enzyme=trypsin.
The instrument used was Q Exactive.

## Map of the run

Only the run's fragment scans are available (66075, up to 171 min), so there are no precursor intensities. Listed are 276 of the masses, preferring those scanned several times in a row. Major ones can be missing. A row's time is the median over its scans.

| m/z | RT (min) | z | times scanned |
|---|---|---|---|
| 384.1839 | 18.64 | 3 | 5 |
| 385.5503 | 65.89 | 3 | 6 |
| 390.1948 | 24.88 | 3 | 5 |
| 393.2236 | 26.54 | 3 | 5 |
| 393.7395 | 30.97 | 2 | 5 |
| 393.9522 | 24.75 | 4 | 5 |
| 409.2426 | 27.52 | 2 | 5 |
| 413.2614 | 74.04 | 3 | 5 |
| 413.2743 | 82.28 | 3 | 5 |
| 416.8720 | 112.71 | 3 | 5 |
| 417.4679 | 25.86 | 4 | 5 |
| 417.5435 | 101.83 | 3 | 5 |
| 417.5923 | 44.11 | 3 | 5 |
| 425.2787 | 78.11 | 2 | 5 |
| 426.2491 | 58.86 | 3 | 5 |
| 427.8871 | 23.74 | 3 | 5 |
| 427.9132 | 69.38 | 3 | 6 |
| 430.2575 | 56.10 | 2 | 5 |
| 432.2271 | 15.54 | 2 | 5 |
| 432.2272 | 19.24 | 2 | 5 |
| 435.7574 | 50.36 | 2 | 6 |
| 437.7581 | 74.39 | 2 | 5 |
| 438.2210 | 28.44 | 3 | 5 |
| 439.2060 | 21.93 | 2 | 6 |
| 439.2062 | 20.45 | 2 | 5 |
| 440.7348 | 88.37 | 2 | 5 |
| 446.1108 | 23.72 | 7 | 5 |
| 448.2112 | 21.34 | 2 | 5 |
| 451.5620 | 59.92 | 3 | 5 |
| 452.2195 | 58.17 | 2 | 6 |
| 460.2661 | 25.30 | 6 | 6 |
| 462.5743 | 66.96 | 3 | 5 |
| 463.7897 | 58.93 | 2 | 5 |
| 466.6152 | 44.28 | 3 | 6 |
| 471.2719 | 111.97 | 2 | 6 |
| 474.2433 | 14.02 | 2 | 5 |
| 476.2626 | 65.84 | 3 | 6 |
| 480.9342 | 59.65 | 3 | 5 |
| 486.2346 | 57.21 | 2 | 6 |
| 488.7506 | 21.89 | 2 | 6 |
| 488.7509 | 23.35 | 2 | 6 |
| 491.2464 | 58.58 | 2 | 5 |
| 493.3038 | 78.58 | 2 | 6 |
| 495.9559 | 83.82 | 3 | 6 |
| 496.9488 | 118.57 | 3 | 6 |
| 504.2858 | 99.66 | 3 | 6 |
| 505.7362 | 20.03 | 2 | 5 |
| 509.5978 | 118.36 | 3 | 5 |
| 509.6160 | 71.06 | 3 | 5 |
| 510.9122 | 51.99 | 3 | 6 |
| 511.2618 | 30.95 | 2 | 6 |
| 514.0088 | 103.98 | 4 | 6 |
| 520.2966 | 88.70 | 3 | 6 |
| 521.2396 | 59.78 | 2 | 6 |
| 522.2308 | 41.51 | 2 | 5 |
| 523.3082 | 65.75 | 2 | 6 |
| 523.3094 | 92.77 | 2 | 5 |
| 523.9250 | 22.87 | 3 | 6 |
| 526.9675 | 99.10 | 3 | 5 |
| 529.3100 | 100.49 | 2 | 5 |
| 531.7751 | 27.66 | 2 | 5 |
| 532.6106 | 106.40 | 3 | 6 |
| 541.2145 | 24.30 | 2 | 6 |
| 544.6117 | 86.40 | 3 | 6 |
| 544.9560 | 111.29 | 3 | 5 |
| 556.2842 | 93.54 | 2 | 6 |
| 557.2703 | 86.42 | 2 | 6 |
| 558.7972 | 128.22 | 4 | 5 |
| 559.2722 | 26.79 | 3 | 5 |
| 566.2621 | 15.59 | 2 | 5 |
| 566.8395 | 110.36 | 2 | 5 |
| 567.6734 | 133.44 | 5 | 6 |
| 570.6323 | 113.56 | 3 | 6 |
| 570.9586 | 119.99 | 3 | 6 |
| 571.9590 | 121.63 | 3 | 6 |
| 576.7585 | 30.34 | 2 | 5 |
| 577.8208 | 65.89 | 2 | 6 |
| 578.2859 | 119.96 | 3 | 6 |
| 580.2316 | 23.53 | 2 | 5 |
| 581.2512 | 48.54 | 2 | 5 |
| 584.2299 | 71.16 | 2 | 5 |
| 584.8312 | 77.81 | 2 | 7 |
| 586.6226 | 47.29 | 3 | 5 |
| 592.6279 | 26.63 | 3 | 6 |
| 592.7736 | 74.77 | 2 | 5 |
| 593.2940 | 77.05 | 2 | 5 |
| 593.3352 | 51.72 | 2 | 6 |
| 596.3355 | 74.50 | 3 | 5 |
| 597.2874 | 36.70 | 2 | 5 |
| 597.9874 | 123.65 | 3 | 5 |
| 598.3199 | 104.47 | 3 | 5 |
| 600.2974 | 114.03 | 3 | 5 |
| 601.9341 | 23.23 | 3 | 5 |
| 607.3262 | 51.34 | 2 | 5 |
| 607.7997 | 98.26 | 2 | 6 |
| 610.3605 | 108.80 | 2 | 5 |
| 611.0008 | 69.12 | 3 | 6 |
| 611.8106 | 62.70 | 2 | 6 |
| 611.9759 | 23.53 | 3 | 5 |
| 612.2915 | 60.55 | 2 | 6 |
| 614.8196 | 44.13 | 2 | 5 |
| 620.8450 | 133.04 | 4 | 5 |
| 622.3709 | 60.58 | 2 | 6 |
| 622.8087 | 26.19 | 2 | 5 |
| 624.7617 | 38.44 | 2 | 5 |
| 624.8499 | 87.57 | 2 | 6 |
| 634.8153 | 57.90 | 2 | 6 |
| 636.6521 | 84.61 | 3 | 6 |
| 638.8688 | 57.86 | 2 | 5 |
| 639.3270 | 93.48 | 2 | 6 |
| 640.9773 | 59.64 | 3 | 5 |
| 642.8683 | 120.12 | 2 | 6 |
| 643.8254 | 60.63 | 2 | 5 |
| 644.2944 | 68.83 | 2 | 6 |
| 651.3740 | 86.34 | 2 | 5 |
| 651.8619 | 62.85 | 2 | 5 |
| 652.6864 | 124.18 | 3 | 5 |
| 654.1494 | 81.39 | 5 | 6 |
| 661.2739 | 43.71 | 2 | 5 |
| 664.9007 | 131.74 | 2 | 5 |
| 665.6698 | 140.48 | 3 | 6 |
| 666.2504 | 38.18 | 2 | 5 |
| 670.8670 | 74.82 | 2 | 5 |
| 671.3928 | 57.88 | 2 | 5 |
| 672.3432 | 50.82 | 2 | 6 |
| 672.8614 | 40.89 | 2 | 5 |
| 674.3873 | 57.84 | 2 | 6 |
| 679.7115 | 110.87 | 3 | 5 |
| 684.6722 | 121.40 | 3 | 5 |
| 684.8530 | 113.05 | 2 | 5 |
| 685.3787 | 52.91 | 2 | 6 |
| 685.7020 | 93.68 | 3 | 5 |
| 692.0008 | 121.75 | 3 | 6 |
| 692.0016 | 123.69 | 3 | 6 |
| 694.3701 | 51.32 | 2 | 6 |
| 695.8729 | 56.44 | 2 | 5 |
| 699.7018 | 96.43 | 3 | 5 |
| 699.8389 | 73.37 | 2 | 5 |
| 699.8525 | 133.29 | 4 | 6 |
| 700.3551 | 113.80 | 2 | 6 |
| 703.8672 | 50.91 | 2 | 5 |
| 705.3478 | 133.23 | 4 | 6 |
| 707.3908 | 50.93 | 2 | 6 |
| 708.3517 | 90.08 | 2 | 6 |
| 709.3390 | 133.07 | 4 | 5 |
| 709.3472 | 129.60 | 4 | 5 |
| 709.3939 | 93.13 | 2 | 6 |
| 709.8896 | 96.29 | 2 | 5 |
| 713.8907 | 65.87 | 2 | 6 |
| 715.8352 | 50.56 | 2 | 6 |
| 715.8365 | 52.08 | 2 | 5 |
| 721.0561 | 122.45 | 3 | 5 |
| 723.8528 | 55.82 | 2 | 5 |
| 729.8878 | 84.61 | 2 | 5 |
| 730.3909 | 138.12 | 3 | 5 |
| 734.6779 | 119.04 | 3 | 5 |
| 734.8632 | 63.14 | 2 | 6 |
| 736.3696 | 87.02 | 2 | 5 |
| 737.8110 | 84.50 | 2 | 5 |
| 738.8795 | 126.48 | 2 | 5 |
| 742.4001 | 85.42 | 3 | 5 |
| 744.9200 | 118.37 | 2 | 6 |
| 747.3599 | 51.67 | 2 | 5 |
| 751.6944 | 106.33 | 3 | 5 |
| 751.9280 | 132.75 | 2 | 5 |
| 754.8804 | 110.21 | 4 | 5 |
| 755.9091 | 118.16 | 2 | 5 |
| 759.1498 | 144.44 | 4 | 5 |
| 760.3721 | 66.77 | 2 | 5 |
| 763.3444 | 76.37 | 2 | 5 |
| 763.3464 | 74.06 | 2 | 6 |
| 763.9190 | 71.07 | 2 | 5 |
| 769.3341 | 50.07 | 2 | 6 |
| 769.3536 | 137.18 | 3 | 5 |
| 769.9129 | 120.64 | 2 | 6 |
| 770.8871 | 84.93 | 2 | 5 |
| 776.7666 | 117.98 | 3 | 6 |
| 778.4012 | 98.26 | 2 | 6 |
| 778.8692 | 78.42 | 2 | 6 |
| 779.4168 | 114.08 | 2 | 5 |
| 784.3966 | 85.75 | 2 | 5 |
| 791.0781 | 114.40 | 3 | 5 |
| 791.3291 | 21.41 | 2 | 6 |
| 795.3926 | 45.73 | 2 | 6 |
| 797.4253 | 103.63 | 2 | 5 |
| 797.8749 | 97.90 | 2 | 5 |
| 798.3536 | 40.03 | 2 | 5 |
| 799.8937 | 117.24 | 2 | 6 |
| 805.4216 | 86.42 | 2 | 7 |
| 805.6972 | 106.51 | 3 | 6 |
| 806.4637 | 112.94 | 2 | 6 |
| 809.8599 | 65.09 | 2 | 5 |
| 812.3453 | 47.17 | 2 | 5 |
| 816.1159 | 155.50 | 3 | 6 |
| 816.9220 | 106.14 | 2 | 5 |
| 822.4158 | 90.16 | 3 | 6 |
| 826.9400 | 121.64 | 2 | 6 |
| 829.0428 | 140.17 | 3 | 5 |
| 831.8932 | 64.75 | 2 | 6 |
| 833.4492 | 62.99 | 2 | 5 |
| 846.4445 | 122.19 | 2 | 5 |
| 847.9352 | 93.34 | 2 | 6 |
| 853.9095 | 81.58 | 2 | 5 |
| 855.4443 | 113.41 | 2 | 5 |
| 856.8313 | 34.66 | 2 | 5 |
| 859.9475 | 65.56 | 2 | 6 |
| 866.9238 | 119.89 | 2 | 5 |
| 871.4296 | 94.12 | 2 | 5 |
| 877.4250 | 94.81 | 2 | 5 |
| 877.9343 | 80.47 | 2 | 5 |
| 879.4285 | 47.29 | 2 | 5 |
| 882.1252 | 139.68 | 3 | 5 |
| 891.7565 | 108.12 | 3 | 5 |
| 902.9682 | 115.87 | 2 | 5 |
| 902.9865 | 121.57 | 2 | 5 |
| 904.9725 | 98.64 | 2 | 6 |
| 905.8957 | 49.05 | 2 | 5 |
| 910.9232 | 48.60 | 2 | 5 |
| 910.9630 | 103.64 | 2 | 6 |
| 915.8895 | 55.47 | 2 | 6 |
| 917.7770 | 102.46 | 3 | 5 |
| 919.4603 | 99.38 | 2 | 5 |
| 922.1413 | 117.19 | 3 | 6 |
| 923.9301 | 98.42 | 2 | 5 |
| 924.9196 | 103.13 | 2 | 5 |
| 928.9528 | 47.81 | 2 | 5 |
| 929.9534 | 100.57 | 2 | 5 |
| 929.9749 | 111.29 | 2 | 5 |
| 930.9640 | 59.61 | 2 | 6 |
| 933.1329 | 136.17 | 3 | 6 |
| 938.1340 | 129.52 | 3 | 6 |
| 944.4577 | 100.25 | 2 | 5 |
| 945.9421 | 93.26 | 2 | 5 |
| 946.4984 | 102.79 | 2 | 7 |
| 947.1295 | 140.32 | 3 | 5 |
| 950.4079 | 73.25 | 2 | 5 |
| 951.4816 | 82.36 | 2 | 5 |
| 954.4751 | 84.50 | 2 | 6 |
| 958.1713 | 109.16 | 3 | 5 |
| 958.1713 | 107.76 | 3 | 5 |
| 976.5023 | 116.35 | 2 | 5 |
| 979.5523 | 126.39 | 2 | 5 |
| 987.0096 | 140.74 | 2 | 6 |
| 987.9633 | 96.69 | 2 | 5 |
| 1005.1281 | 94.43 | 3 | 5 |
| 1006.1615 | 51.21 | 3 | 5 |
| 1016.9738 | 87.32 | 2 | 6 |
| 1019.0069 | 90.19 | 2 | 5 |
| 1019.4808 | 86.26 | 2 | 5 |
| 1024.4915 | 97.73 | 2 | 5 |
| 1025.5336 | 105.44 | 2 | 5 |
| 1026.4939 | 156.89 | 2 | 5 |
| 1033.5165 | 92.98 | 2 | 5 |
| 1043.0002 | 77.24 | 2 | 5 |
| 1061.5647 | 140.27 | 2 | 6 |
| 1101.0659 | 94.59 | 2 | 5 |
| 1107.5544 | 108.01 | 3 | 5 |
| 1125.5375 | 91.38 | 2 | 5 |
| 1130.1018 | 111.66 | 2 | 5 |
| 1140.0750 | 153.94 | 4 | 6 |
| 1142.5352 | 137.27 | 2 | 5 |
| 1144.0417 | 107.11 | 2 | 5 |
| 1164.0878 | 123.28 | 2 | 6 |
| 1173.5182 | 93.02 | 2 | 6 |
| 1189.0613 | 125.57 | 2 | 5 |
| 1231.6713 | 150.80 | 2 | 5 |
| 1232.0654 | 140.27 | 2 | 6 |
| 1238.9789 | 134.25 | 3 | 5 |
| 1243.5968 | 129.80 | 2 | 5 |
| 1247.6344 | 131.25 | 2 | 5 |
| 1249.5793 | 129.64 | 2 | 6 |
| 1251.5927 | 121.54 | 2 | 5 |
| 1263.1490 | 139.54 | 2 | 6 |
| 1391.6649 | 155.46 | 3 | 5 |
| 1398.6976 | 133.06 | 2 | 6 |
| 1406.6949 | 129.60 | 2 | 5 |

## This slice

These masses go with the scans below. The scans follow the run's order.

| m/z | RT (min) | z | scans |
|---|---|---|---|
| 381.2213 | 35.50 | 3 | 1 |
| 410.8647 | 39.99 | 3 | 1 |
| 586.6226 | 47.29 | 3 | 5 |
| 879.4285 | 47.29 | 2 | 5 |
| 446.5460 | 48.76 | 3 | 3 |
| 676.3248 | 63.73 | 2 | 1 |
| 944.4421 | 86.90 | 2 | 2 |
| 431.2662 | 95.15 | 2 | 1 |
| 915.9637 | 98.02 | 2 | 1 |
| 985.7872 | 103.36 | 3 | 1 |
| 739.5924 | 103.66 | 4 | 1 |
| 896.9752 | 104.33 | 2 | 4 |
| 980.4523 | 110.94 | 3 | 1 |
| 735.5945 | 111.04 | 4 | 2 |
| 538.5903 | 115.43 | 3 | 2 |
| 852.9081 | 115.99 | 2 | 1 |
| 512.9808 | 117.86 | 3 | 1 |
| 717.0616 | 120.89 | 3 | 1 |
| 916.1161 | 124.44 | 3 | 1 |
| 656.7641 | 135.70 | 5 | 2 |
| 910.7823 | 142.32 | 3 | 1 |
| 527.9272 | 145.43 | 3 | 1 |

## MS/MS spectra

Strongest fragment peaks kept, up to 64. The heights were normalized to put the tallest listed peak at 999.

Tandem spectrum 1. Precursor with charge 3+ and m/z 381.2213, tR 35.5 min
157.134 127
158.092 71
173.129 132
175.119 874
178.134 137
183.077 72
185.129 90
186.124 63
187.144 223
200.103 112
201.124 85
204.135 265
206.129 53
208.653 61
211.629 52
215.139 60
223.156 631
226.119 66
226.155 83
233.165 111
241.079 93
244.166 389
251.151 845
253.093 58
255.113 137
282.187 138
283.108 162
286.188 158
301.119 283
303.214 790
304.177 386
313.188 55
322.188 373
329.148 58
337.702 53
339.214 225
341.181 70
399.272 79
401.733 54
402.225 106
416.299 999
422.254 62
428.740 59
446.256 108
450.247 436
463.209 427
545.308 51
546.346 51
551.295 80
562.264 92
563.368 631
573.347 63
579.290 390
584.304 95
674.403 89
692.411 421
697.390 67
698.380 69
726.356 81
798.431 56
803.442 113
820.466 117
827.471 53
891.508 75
Peak identities: none made
Peptide call: not identified

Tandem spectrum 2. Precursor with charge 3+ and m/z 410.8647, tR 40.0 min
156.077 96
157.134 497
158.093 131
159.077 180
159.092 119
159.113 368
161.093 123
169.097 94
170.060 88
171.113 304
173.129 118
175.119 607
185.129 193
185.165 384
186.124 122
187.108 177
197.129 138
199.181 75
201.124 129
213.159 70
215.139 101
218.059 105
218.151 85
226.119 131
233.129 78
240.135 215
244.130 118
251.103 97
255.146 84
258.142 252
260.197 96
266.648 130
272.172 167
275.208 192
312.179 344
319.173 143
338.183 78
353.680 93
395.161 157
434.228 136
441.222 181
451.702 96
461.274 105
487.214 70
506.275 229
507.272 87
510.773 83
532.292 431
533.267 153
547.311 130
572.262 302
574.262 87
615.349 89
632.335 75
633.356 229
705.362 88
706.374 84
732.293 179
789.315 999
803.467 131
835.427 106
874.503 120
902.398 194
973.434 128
Peak identities: 175.119 (y1+ +R), 312.179 (y2+ +H), 441.222 (y3+ +E), 572.262 (y4+ +M), 732.293 (y5+ +C[Carbamidomethyl]), 789.315 (y6+ +G), 395.161 (y6++), 902.398 (y7+ +L), 451.702 (y7++), 973.434 (y8+ +A), 159.077 (b2+ +AS), 258.142 (b3+ +V), 158.093 (y1-NH3+), 240.135 (b3-H2O+)
Peptide call: ASVALGC[Carbamidomethyl]MEHR (confidence 0.99)

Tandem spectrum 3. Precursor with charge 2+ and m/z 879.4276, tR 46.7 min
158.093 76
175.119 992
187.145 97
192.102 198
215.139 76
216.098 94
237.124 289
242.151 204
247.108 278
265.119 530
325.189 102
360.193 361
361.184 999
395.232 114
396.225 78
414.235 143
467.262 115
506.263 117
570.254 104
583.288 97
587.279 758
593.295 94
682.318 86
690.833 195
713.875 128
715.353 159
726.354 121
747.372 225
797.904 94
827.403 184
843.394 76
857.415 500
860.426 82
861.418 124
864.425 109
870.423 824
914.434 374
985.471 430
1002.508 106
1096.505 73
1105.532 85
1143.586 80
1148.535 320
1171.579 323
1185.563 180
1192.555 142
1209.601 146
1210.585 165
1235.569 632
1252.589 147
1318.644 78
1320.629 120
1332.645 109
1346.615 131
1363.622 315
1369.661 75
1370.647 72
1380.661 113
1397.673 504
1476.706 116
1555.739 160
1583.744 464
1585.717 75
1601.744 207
Peak identities: 175.119 (y1+ +R), 361.184 (y3+ +GE), 587.279 (y5+ +PE), 1002.508 (y9+), 583.288 (y10++ +Y), 1252.589 (y11+ +S), 1380.661 (y12+ +Q), 690.833 (y12++), 747.372 (y13++ +I), 797.904 (y14++ +T), 265.119 (b2+ +YT), 506.263 (b4+ +IQ), 593.295 (b5+ +S), 827.403 (b7+ +YA), 914.434 (b8+ +S), 1171.579 (b10+ +TR), 1397.673 (b12+ +PE), 1583.744 (b14+ +GE), 158.093 (y1-NH3+), 570.254 (y5-NH3+), 726.354 (y6-NH3+), 985.471 (y9-NH3+), 1148.535 (y10-NH3+), 1235.569 (y11-NH3+), 1363.622 (y12-NH3+), 682.318 (y12-NH3++), 1476.706 (y13-NH3+), 247.108 (b2-H2O+), 360.193 (b3-H2O+), 237.124 (a2+), 1143.586 (a10+), 1555.739 (a14+), 870.423 (parent-H2O++), 187.145 (TI-CO internal), 215.139 (TI internal), 216.098 (QS internal), 242.151 (IQ internal)
Peptide call: YTIQSYASTRPEGER (confidence 0.99)

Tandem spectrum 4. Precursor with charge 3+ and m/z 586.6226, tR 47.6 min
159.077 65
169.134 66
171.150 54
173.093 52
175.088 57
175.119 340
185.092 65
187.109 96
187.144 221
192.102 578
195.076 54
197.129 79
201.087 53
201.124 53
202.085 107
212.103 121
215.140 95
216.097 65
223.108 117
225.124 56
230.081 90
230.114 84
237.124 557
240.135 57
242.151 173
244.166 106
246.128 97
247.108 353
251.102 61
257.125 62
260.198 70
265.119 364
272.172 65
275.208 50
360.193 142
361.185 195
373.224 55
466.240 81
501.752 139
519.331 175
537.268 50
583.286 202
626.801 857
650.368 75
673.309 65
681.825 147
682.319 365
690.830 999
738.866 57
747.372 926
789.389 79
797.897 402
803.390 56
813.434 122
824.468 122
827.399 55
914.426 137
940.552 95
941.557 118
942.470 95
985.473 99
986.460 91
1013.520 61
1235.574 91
The same neutral mass as scan 3, in a different charge state. The peaks in common include scan 3's b7+, b8+, y1+, y3+, y10++, y12++, y13++ and y14++.
Peak identities: 175.119 (y1+ +R), 361.185 (y3+ +GE), 501.752 (y9++), 583.286 (y10++ +Y), 626.801 (y11++ +S), 690.830 (y12++ +Q), 747.372 (y13++ +I), 797.897 (y14++ +T), 265.119 (b2+ +YT), 827.399 (b7+), 914.426 (b8+ +S), 985.473 (y9-NH3+), 1235.574 (y11-NH3+), 681.825 (y12-H2O++), 682.319 (y12-NH3++), 738.866 (y13-NH3++), 789.389 (y14-NH3++), 247.108 (b2-H2O+), 360.193 (b3-H2O+), 237.124 (a2+), 159.077 (AS internal), 187.144 (TI-CO internal), 197.129 (TI-H2O internal), 215.140 (TI internal), 216.097 (QS internal), 223.108 (SY-CO internal), 242.151 (IQ internal), 251.102 (SY internal)
Peptide call: YTIQSYASTRPEGER (confidence 0.99)

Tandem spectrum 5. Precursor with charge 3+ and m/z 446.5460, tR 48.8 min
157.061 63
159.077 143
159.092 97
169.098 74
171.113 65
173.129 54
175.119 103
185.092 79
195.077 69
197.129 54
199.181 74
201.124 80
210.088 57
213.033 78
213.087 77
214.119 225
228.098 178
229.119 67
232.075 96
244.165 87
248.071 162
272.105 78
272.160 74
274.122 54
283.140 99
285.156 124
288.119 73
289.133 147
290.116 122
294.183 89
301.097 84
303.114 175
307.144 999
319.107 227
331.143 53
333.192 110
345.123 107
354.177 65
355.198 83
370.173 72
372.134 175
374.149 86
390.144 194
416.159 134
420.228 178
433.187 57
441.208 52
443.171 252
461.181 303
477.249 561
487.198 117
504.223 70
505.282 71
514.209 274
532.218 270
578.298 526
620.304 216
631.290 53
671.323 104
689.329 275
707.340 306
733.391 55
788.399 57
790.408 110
Peak identities: 307.144 (y2+ +C[Carbamidomethyl]K), 420.228 (y3+ +L), 477.249 (y4+ +G), 578.298 (y5+ +T), 248.071 (b2+ +SC[Carbamidomethyl]), 319.107 (b3+ +A), 390.144 (b4+ +A), 461.181 (b5+ +A), 532.218 (b6+ +A), 289.133 (y2-H2O+), 290.116 (y2-NH3+), 788.399 (y7-H2O+), 301.097 (b3-H2O+), 372.134 (b4-H2O+), 443.171 (b5-H2O+), 514.209 (b6-H2O+), 433.187 (a5+), 504.223 (a6+), 159.077 (TG internal), 171.113 (GL internal), 201.124 (ID-CO internal), 214.119 (AAA internal), 229.119 (ID internal), 232.075 (C[Carbamidomethyl]A internal), 272.160 (TGL internal), 274.122 (LC[Carbamidomethyl] internal), 285.156 (AAAA internal), 303.114 (C[Carbamidomethyl]AA internal), 331.143 (GLC[Carbamidomethyl] internal), 374.149 (C[Carbamidomethyl]AAA internal)
Peptide call: SC[Carbamidomethyl]AAAAIDTGLC[Carbamidomethyl]K (confidence 0.99)

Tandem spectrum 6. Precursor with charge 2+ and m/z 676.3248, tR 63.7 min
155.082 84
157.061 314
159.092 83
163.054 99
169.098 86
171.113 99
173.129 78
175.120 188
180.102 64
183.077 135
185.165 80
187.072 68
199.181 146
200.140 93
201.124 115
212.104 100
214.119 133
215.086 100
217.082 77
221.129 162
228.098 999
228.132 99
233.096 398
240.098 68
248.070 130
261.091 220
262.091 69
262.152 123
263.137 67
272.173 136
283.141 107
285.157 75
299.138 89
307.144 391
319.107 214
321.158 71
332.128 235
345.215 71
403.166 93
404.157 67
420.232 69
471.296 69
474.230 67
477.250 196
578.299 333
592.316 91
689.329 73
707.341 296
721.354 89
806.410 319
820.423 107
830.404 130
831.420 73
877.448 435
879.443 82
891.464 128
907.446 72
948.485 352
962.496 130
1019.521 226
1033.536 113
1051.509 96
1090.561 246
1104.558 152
Peak identities: none made
Peptide call: no peptide assigned

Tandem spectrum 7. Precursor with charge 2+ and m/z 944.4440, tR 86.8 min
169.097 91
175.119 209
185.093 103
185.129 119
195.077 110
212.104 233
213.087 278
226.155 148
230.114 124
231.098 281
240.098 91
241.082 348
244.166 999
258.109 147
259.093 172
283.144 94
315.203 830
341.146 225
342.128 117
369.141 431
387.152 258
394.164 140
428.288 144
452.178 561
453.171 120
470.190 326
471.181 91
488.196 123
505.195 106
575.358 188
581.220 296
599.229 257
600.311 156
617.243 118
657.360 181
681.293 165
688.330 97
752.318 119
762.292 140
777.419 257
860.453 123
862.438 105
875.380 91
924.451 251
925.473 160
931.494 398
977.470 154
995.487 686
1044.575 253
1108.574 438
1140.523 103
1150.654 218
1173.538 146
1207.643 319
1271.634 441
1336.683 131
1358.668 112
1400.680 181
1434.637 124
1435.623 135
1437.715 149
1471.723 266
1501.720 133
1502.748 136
Peak identities: none made
Peptide call: none found

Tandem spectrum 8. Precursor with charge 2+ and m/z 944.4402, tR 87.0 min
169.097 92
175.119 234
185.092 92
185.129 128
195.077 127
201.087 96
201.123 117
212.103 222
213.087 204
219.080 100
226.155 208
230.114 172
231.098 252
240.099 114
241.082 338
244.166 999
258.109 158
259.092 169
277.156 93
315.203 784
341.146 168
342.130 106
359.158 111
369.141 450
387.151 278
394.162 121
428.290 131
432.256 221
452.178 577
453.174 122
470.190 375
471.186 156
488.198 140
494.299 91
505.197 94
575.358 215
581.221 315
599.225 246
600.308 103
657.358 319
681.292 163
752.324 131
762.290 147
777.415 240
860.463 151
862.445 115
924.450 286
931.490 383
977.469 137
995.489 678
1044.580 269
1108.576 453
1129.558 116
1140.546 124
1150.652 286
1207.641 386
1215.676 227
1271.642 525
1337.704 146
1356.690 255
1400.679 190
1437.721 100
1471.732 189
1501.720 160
Peak identities: none made
Peptide call: no confident match

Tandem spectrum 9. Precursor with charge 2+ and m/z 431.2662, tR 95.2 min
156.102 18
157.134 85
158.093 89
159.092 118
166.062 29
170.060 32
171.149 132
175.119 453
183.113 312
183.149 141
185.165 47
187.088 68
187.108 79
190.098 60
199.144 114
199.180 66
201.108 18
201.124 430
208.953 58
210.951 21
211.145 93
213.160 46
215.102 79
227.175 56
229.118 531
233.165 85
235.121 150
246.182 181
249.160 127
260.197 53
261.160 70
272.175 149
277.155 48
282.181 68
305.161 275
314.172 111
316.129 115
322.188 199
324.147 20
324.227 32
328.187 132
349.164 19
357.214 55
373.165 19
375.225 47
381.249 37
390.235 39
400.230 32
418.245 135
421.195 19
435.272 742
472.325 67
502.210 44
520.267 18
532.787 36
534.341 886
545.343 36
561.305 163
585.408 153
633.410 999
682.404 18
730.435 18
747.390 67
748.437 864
Peak identities: 175.119 (y1+ +R), 322.188 (y2+ +F), 435.272 (y3+ +L), 534.341 (y4+ +V), 633.410 (y5+ +V), 748.437 (y6+ +D), 229.118 (b2+ +LD), 328.187 (b3+ +V), 158.093 (y1-NH3+), 305.161 (y2-NH3+), 418.245 (y3-NH3+), 201.124 (a2+), 171.149 (VV-CO internal), 185.165 (VL-CO internal), 187.108 (DV-CO internal), 199.144 (VV internal), 213.160 (VL internal), 215.102 (DV internal), 233.165 (LF-CO internal), 261.160 (LF internal), 314.172 (DVV internal)
Peptide call: LDVVLFR (confidence 0.99)

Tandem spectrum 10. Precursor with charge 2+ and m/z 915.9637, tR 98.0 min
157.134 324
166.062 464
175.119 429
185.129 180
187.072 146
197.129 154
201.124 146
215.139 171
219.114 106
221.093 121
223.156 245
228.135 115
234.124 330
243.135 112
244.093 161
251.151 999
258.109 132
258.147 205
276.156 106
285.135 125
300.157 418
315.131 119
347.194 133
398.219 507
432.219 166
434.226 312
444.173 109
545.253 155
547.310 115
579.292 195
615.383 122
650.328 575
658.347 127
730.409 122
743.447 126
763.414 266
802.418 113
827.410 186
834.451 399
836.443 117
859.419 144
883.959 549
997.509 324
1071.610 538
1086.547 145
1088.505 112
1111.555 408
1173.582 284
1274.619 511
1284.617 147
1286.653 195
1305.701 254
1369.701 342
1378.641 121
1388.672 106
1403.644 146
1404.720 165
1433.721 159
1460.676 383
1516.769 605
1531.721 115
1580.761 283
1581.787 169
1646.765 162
Peak identities: none made
Peptide call: unknown

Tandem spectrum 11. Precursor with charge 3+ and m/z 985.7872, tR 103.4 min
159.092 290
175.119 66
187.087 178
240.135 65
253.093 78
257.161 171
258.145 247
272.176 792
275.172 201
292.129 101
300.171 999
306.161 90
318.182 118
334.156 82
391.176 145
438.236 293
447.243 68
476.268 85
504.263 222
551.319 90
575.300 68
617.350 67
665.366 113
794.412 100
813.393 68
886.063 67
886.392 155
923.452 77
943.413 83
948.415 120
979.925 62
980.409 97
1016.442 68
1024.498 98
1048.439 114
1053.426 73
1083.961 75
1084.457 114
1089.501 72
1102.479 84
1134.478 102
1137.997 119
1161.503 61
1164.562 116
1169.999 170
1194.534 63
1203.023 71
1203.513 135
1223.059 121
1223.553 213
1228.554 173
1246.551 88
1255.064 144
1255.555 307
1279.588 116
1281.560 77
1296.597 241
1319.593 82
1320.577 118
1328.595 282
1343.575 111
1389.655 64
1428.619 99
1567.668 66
Peak identities: 275.172 (y2+ +QK), 438.236 (y3+ +Y), 551.319 (y4+ +L), 665.366 (y5+ +N), 794.412 (y6+ +E), 923.452 (y7+ +E), 1024.498 (y8+ +T), 1228.554 (y10+ +GM[Oxidation]), 1343.575 (y11+ +D), 1567.668 (y13+ +SH), 979.925 (y16++ +DFE), 1048.439 (y17++ +H), 1083.961 (y18++ +A), 1134.478 (y19++ +T), 1169.999 (y20++ +A), 1255.064 (y22++ +GL), 1328.595 (y23++ +F), 886.063 (y23+++), 300.171 (b2+ +IW), 447.243 (b3+ +F), 504.263 (b4+ +G), 617.350 (b5+ +L), 1203.023 (b21++), 257.161 (y2-H2O+), 258.145 (y2-NH3+), 1164.562 (y10-CH4SO+), 1279.588 (y11-CH4SO+), 1016.442 (y17-CH4SO++), 1102.479 (y19-CH4SO++), 1137.997 (y20-CH4SO++), 1161.503 (y20-NH3++), 1223.059 (y22-CH4SO++), 1246.551 (y22-NH3++), 1296.597 (y23-CH4SO++), 1319.593 (y23-H2O++), 272.176 (a2+), 476.268 (a4+), 253.093 (HD internal), 292.129 (YQ internal), 306.161 (WF-CO internal), 318.182 (FGL internal), 334.156 (WF internal), 391.176 (WFG internal), 159.092 (immonium W), 886.392 (y23+++ 13C), 1084.457 (y18++ 13C), 1223.553 (y22-CH4SO++ 13C), 1255.555 (y22++ 13C)
Peptide call: IWFGLATAHDFESHDGM[Oxidation]TEENLYQK (confidence 0.99)

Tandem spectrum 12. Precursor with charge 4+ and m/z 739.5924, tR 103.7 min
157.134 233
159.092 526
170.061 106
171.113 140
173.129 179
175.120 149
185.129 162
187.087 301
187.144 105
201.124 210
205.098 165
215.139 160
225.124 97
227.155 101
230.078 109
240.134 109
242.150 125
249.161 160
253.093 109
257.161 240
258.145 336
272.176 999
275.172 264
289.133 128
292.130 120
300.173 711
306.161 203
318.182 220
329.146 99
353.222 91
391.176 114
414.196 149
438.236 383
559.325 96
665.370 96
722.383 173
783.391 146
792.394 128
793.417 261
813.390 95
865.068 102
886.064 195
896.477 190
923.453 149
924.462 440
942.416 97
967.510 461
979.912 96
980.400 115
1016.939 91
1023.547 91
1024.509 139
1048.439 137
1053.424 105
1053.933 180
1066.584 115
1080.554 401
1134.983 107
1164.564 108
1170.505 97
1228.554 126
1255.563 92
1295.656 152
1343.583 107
The same neutral mass as scan 11, in a different charge state and at about the same time. Shared peaks include that scan's y5+, y7+, y8+, y10+, y11+, y16++, y17++ and y23+++.
Peak identities: 275.172 (y2+ +QK), 438.236 (y3+ +Y), 665.370 (y5+ +NL), 923.453 (y7+ +EE), 1024.509 (y8+ +T), 1228.554 (y10+ +GM[Oxidation]), 1343.583 (y11+ +D), 979.912 (y16++), 1048.439 (y17++ +H), 886.064 (y23+++), 300.173 (b2+ +IW), 1016.939 (b18++), 257.161 (y2-H2O+), 258.145 (y2-NH3+), 1164.564 (y10-CH4SO+), 272.176 (a2+), 242.150 (GLA internal), 318.182 (FGL internal), 391.176 (WFG internal), 159.092 (immonium W)
Peptide call: IWFGLATAHDFESHDGM[Oxidation]TEENLYQK (confidence 0.90)

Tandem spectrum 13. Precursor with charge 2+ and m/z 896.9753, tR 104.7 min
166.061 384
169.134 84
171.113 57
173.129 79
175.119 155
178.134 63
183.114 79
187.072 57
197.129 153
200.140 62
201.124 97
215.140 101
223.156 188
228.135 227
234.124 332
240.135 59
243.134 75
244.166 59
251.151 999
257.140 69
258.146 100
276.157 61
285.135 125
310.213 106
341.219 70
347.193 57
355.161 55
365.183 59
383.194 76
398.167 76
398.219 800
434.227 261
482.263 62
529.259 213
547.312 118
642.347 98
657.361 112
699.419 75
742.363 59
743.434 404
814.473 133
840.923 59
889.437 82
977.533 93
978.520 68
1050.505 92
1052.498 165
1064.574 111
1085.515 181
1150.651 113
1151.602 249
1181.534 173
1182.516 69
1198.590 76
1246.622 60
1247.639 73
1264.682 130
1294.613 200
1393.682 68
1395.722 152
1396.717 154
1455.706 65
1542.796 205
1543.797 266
Peak identities: 276.157 (y2+ +EK), 347.193 (y3+ +A), 434.227 (y4+ +S), 547.312 (y5+ +I), 743.434 (y7+ +PV), 814.473 (y8+ +A), 977.533 (y9+ +Y), 1064.574 (y10+ +S), 1151.602 (y11+ +S), 1264.682 (y12+ +L), 1395.722 (y13+ +M), 1542.796 (y14+ +F), 251.151 (b2+ +IH), 398.219 (b3+ +F), 529.259 (b4+ +M), 642.347 (b5+ +L), 1050.505 (b9+), 1246.622 (b11+ +PV), 258.146 (y2-H2O+), 1247.639 (y12-NH3+), 223.156 (a2+), 169.134 (PV-CO internal), 173.129 (LS-CO internal), 183.114 (LS-H2O internal), 197.129 (PV internal), 201.124 (LS internal), 257.140 (HF-CO internal), 285.135 (HF internal), 310.213 (PVI internal), 1396.717 (y13+ 13C), 1543.797 (y14+ 13C)
Peptide call: IHFMLSSYAPVISAEK (confidence 0.99)

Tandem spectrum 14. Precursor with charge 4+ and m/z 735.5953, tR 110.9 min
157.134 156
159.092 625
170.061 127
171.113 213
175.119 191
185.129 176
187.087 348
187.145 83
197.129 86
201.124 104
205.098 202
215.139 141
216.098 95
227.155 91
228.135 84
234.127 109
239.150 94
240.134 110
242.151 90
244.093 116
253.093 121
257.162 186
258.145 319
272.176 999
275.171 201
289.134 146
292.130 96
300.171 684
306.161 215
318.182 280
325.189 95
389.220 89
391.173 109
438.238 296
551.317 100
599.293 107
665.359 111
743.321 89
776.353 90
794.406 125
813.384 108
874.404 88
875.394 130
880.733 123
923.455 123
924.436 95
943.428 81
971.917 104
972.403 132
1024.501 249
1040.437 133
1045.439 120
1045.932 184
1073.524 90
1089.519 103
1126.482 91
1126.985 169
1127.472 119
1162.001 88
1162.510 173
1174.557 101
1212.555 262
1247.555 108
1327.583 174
Against scan 11, this peptide measures about 15.99 Da lighter. Shared peaks include scan 11's b2+, y2+, y3+, y4+, y5+, y6+, y7+ and y8+. Shifted by that mass, divided by the ion's charge: that scan's y10+ to 1212.555, y11+ to 1327.583, y16++ to 971.917, y17++ to 1040.437, y19++ to 1126.482.
Peak identities: 275.171 (y2+ +QK), 438.238 (y3+ +Y), 551.317 (y4+ +L), 665.359 (y5+ +N), 794.406 (y6+ +E), 923.455 (y7+ +E), 1024.501 (y8+ +T), 1212.555 (y10+ +GM), 1327.583 (y11+ +D), 776.353 (y13++ +SH), 971.917 (y16++ +DFE), 1040.437 (y17++ +H), 1126.482 (y19++ +TA), 1162.001 (y20++ +A), 880.733 (y23+++ +FGL), 300.171 (b2+ +IW), 257.162 (y2-H2O+), 258.145 (y2-NH3+), 272.176 (a2+), 157.134 (LA-CO internal), 171.113 (GL internal), 185.129 (LA internal), 205.098 (FG internal), 216.098 (EN-CO internal), 228.135 (NL internal), 242.151 (GLA internal), 244.093 (EN internal), 253.093 (HD internal), 292.130 (YQ internal), 318.182 (FGL internal), 389.220 (FGLA internal), 159.092 (immonium W), 1126.985 (y19++ 13C), 1162.510 (y20++ 13C)
Peptide call: IWFGLATAHDFESHDGMTEENLYQK (confidence 0.99)

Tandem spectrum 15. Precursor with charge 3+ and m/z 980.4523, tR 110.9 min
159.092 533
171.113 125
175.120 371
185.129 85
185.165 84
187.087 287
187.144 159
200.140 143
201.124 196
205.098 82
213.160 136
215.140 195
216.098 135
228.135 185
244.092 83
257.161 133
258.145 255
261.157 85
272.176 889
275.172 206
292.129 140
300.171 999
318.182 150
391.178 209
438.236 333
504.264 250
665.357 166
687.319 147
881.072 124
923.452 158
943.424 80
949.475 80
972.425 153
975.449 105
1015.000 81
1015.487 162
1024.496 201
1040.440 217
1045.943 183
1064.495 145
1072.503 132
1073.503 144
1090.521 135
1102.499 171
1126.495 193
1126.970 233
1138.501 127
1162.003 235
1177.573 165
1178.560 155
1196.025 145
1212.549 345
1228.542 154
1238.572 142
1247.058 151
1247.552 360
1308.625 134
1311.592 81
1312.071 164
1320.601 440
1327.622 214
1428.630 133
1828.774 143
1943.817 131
The same neutral mass as scan 14, at another charge and at about the same time. The peaks in common include scan 14's y3+, y5+, y7+, y8+, y10+, y17++, y19++ and y20++.
Peak identities: 275.172 (y2+ +QK), 438.236 (y3+ +Y), 665.357 (y5+ +NL), 923.452 (y7+ +EE), 1024.496 (y8+ +T), 1212.549 (y10+ +GM), 1040.440 (y17++), 1126.495 (y19++ +TA), 1162.003 (y20++ +A), 1247.058 (y22++ +GL), 1320.601 (y23++ +F), 300.171 (b2+ +IW), 504.264 (b4+ +FG), 257.161 (y2-H2O+), 258.145 (y2-NH3+), 1138.501 (y9-NH3+), 1311.592 (y23-H2O++), 1312.071 (y23-NH3++), 272.176 (a2+), 171.113 (GL internal), 185.129 (LA internal), 200.140 (NL-CO internal), 205.098 (FG internal), 216.098 (EN-CO internal), 228.135 (NL internal), 244.092 (EN internal), 292.129 (YQ internal), 318.182 (FGL internal), 391.178 (WFG internal), 159.092 (immonium W), 1247.552 (y22++ 13C)
Peptide call: IWFGLATAHDFESHDGMTEENLYQK (confidence 0.99)

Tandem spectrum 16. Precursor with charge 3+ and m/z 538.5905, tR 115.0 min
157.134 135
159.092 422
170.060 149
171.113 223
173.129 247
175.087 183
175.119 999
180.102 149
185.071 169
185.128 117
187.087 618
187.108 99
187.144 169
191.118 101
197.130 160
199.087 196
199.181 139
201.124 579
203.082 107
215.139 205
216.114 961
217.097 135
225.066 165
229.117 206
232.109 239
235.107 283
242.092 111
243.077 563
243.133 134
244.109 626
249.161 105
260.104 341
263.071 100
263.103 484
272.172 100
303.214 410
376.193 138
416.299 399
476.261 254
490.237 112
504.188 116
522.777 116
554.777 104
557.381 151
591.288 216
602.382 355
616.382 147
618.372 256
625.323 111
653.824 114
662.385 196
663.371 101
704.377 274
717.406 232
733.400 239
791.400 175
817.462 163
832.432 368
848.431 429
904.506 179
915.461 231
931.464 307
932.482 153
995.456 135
Peak identities: 175.119 (y1+ +R), 303.214 (y2+ +K), 416.299 (y3+ +L), 602.382 (y4+ +W), 717.406 (y5+ +D), 832.432 (y6+ +D), 995.456 (y7+ +M[Dioxidation]), 554.777 (y8++ +L), 244.109 (b2+ +GW), 216.114 (a2+), 159.092 (immonium W)
Peptide call: GWFDLM[Dioxidation]DDWLKR (confidence 0.90)

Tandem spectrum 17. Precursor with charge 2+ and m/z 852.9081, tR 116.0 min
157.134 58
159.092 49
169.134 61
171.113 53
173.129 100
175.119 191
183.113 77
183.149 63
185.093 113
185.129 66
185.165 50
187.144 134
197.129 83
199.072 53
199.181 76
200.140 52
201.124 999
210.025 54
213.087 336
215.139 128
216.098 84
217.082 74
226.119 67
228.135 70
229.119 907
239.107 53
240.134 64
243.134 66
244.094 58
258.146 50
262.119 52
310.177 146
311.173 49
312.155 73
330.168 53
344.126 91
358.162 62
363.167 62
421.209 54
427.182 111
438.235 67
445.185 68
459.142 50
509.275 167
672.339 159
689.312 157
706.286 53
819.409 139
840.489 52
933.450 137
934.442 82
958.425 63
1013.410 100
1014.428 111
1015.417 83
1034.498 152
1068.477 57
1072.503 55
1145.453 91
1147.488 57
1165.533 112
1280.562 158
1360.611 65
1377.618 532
Peak identities: 310.177 (y2+ +YK), 438.235 (y3+ +Q), 509.275 (y4+ +A), 672.339 (y5+ +Y), 819.409 (y6+ +F), 933.450 (y7+ +N), 1034.498 (y8+ +T), 1165.533 (y9+ +M), 1280.562 (y10+ +D), 1377.618 (y11+ +P), 689.312 (y11++), 229.119 (b2+ +DL), 421.209 (y3-NH3+), 201.124 (a2+), 169.134 (VP-CO internal), 185.093 (PD-CO internal), 197.129 (VP internal), 213.087 (PD internal), 216.098 (TN internal), 262.119 (NF internal), 312.155 (VPD internal), 344.126 (PDM internal), 363.167 (TNF internal), 706.286 (PDMTNF internal)
Peptide call: DLVPDMTNFYAQYK (confidence 0.99)

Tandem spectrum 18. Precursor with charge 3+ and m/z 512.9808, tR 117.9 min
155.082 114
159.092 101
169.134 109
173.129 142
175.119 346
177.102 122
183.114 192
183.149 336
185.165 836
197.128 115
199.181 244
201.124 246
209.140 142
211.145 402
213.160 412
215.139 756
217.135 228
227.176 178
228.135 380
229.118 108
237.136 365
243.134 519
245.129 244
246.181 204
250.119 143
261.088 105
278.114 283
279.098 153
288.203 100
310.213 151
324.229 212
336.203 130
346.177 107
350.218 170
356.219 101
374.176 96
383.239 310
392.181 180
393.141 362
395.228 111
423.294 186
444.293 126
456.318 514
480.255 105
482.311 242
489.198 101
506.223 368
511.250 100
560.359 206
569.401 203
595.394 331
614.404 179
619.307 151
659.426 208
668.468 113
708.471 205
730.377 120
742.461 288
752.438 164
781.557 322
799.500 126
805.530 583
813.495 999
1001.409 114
Peak identities: 246.181 (y2+ +VK), 383.239 (y3+ +H), 482.311 (y4+ +V), 595.394 (y5+ +I), 708.471 (y6+ +I), 805.530 (y7+ +P), 228.135 (b2+ +IN), 506.223 (b4+ +YD), 619.307 (b5+ +I), 374.176 (b3-NH3+), 489.198 (b4-NH3+)
Peptide call: INYDILPIIVHVK (confidence 0.99)

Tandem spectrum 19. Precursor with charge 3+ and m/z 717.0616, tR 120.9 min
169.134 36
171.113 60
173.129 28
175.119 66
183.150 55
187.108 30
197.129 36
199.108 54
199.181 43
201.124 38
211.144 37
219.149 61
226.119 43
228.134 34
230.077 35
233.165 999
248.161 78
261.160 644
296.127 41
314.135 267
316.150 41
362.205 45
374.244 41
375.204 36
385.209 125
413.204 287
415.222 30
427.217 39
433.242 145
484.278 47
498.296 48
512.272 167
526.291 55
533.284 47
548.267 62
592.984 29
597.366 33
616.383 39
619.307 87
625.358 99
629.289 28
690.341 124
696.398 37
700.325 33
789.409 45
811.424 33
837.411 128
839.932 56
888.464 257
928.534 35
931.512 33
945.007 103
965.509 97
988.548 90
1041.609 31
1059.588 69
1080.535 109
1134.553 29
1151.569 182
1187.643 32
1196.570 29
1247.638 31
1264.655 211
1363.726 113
Peak identities: 248.161 (y2+ +TK), 362.205 (y3+ +N), 433.242 (y4+ +A), 548.267 (y5+ +D), 619.307 (y6+ +A), 690.341 (y7+ +A), 837.411 (y8+ +F), 965.509 (y9+ +K), 1080.535 (y10+ +D), 1151.569 (y11+ +A), 1264.655 (y12+ +L), 1363.726 (y13+ +V), 789.409 (y15++ +DV), 839.932 (y16++ +T), 888.464 (y17++ +P), 945.007 (y18++ +L), 261.160 (b2+ +FI), 374.244 (b3+ +L), 1134.553 (y11-NH3+), 1247.638 (y12-NH3+), 233.165 (a2+), 171.113 (PT-CO internal), 183.150 (LP-CO internal), 199.108 (PT internal), 211.144 (LP internal), 296.127 (PTD-H2O internal), 314.135 (PTD internal), 316.150 (TDV internal), 413.204 (PTDV internal), 415.222 (TDVV internal), 427.217 (LPTD internal), 512.272 (PTDVV internal), 625.358 (PTDVVL internal)
Peptide call: FILPTDVVLADKFAADANTK (confidence 0.99)
Probably mixed in: FVQAGSEVSALLGR (2+), giving 175.119 (y1+), 375.204 (b3+), 616.383 (y6+), 988.548 (y10+), 1059.588 (y11+), 1187.643 (y12+)

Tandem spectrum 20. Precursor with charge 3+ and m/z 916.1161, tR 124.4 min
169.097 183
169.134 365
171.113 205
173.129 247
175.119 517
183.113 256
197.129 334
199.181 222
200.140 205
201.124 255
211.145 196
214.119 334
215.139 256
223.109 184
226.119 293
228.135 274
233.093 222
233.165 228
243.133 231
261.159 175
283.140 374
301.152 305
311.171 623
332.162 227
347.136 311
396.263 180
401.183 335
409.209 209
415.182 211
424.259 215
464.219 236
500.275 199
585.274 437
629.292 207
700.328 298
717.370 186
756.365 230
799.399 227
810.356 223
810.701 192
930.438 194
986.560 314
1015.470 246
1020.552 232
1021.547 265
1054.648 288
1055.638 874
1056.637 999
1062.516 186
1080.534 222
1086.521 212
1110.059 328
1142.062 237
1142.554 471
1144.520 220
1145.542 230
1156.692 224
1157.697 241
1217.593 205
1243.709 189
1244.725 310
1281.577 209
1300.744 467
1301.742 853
Peak identities: 175.119 (y1+ +R), 756.365 (y6+), 1144.520 (y8+ +WW[Oxidation]), 1281.577 (y9+ +H), 930.438 (y15++), 1142.062 (y19++), 214.119 (b3+ +GGV), 301.152 (b4+ +S), 464.219 (b5+ +Y), 1080.534 (y8-CH4SO+), 1217.593 (y9-CH4SO+), 1110.059 (y19-CH4SO++), 283.140 (b4-H2O+), 1142.554 (y19++ 13C)
Peptide call: GGVSYPVNIATSGVYHWW[Oxidation]YTIGM[Oxidation]R (confidence 0.20); else GGVSYPVNIATSGVYHW[Oxidation]WYTIGM[Oxidation]R (confidence 0.20); else something else (confidence 0.60)
The peaks do not settle the modification site.

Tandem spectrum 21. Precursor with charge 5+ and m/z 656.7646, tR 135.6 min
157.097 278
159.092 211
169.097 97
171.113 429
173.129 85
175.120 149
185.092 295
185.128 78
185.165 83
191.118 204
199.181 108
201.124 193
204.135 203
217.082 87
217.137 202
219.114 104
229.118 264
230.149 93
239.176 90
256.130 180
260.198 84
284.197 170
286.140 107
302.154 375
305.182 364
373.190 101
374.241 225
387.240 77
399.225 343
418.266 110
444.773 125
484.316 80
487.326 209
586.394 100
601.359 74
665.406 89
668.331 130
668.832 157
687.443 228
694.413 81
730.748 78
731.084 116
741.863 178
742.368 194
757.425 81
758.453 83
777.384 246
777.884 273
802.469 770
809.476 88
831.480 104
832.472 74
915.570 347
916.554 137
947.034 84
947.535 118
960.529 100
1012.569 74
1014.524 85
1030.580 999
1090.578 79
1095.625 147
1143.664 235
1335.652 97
Peak identities: 175.120 (y1+ +R), 444.773 (y7++), 601.359 (y10++ +VVD), 665.406 (y11++ +K), 185.092 (b2+ +SP), 256.130 (b3+ +A), 1030.580 (y18-NH3++), 157.097 (a2+)
Peptide call: SPAFTELETKPSIFETGIKVVDLLAPYRR with an M+2 precursor (confidence 0.60); else something else (confidence 0.40)

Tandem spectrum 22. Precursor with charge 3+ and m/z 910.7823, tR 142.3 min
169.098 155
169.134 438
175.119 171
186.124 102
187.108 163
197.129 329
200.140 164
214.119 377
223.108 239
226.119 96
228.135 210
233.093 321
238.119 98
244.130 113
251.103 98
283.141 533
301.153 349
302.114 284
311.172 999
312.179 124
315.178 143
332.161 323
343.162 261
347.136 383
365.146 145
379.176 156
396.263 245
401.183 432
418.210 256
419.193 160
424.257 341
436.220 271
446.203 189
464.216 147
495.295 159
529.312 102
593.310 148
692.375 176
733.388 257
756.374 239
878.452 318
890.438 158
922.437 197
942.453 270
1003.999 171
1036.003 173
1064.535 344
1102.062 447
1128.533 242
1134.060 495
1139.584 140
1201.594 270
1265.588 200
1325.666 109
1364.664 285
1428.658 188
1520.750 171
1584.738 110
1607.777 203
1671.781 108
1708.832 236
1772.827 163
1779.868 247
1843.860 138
Peak identities: 175.119 (y1+ +R), 379.176 (y3+ +GM[Oxidation]), 593.310 (y5+ +TI), 756.374 (y6+ +Y), 942.453 (y7+ +W), 1128.533 (y8+ +W), 1265.588 (y9+ +H), 1428.658 (y10+ +Y), 1584.738 (y12+ +GV), 1671.781 (y13+ +S), 1772.827 (y14+ +T), 1843.860 (y15+ +A), 922.437 (y15++), 1036.003 (y17++ +NI), 1134.060 (y19++ +PV), 214.119 (b3+ +GGV), 301.153 (b4+ +S), 464.216 (b5+ +Y), 315.178 (y3-CH4SO+), 238.119 (y4-NH3++), 529.312 (y5-CH4SO+), 692.375 (y6-CH4SO+), 878.452 (y7-CH4SO+), 1064.535 (y8-CH4SO+), 1201.594 (y9-CH4SO+), 1364.664 (y10-CH4SO+), 1520.750 (y12-CH4SO+), 1607.777 (y13-CH4SO+), 1708.832 (y14-CH4SO+), 1779.868 (y15-CH4SO+), 890.438 (y15-CH4SO++), 1003.999 (y17-CH4SO++), 1102.062 (y19-CH4SO++), 283.141 (b4-H2O+), 446.203 (b5-H2O+), 186.124 (a3+), 436.220 (a5+), 226.119 (GVS-H2O internal), 244.130 (GVS internal), 311.172 (PVN internal), 424.257 (PVNI internal), 495.295 (PVNIA internal)
Peptide call: GGVSYPVNIATSGVYHWWYTIGM[Oxidation]R (confidence 0.99)

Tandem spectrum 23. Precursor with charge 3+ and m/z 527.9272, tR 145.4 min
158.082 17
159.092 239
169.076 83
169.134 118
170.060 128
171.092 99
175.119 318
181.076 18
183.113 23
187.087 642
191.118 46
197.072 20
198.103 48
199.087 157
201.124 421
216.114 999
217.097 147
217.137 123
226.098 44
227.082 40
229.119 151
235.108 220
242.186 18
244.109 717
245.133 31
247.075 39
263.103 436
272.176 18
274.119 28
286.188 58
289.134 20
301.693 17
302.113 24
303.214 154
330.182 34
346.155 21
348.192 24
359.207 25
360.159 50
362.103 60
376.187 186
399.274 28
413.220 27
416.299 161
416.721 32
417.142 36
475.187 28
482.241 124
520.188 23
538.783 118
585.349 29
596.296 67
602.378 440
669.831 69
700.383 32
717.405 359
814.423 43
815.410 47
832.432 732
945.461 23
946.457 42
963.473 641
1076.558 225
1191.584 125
Compared with scan 16, the neutral mass is about 31.99 Da lighter. Shared peaks include that scan's b2+, y1+, y2+, y3+, y4+, y5+ and y6+. Moved by the same mass, divided by the ion's charge: scan 16's y7+ to 963.473, y8++ to 538.783.
Peak identities: 175.119 (y1+ +R), 303.214 (y2+ +K), 416.299 (y3+ +L), 602.378 (y4+ +W), 301.693 (y4++), 717.405 (y5+ +D), 359.207 (y5++), 832.432 (y6+ +D), 416.721 (y6++), 963.473 (y7+ +M), 482.241 (y7++), 1076.558 (y8+ +L), 538.783 (y8++), 1191.584 (y9+ +D), 596.296 (y9++), 669.831 (y10++ +F), 244.109 (b2+ +GW), 286.188 (y2-NH3+), 399.274 (y3-NH3+), 585.349 (y4-NH3+), 700.383 (y5-NH3+), 814.423 (y6-H2O+), 815.410 (y6-NH3+), 945.461 (y7-H2O+), 226.098 (b2-H2O+), 216.114 (a2+), 201.124 (DL-CO internal), 217.137 (LM-CO internal), 229.119 (DL internal), 235.108 (FD-CO internal), 242.186 (LK internal), 245.133 (LM internal), 247.075 (MD internal), 263.103 (FD internal), 274.119 (DW-CO internal), 302.113 (DW internal), 360.159 (DLM internal), 362.103 (MDD internal), 376.187 (FDL internal), 417.142 (DDW internal), 475.187 (DLMD internal), 159.092 (immonium W)
Peptide call: GWFDLMDDWLKR (confidence 0.99)

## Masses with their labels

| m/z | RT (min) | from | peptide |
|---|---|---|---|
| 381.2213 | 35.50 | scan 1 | unassigned |
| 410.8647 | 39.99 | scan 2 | ASVALGC[Carbamidomethyl]MEHR |
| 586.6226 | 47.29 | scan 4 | YTIQSYASTRPEGER |
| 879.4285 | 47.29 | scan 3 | YTIQSYASTRPEGER |
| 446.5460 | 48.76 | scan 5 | SC[Carbamidomethyl]AAAAIDTGLC[Carbamidomethyl]K |
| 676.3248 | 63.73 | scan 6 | unassigned |
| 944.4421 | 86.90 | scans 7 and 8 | unassigned |
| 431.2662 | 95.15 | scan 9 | LDVVLFR |
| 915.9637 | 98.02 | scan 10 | unassigned |
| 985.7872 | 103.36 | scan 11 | IWFGLATAHDFESHDGM[Oxidation]TEENLYQK |
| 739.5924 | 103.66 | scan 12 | IWFGLATAHDFESHDGM[Oxidation]TEENLYQK |
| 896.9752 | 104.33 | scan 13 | IHFMLSSYAPVISAEK |
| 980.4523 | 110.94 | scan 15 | IWFGLATAHDFESHDGMTEENLYQK |
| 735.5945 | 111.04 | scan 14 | IWFGLATAHDFESHDGMTEENLYQK |
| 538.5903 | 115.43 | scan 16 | GWFDLM[Dioxidation]DDWLKR |
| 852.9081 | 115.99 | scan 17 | DLVPDMTNFYAQYK |
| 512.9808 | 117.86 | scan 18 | INYDILPIIVHVK |
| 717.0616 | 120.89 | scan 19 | FILPTDVVLADKFAADANTK |
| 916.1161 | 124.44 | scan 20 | GGVSYPVNIATSGVYHWW[Oxidation]YTIGM[Oxidation]R (only a guess) |
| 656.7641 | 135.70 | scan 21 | SPAFTELETKPSIFETGIKVVDLLAPYRR with an M+2 precursor (uncertain) |
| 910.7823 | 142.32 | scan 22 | GGVSYPVNIATSGVYHWWYTIGM[Oxidation]R |
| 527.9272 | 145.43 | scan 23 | GWFDLMDDWLKR |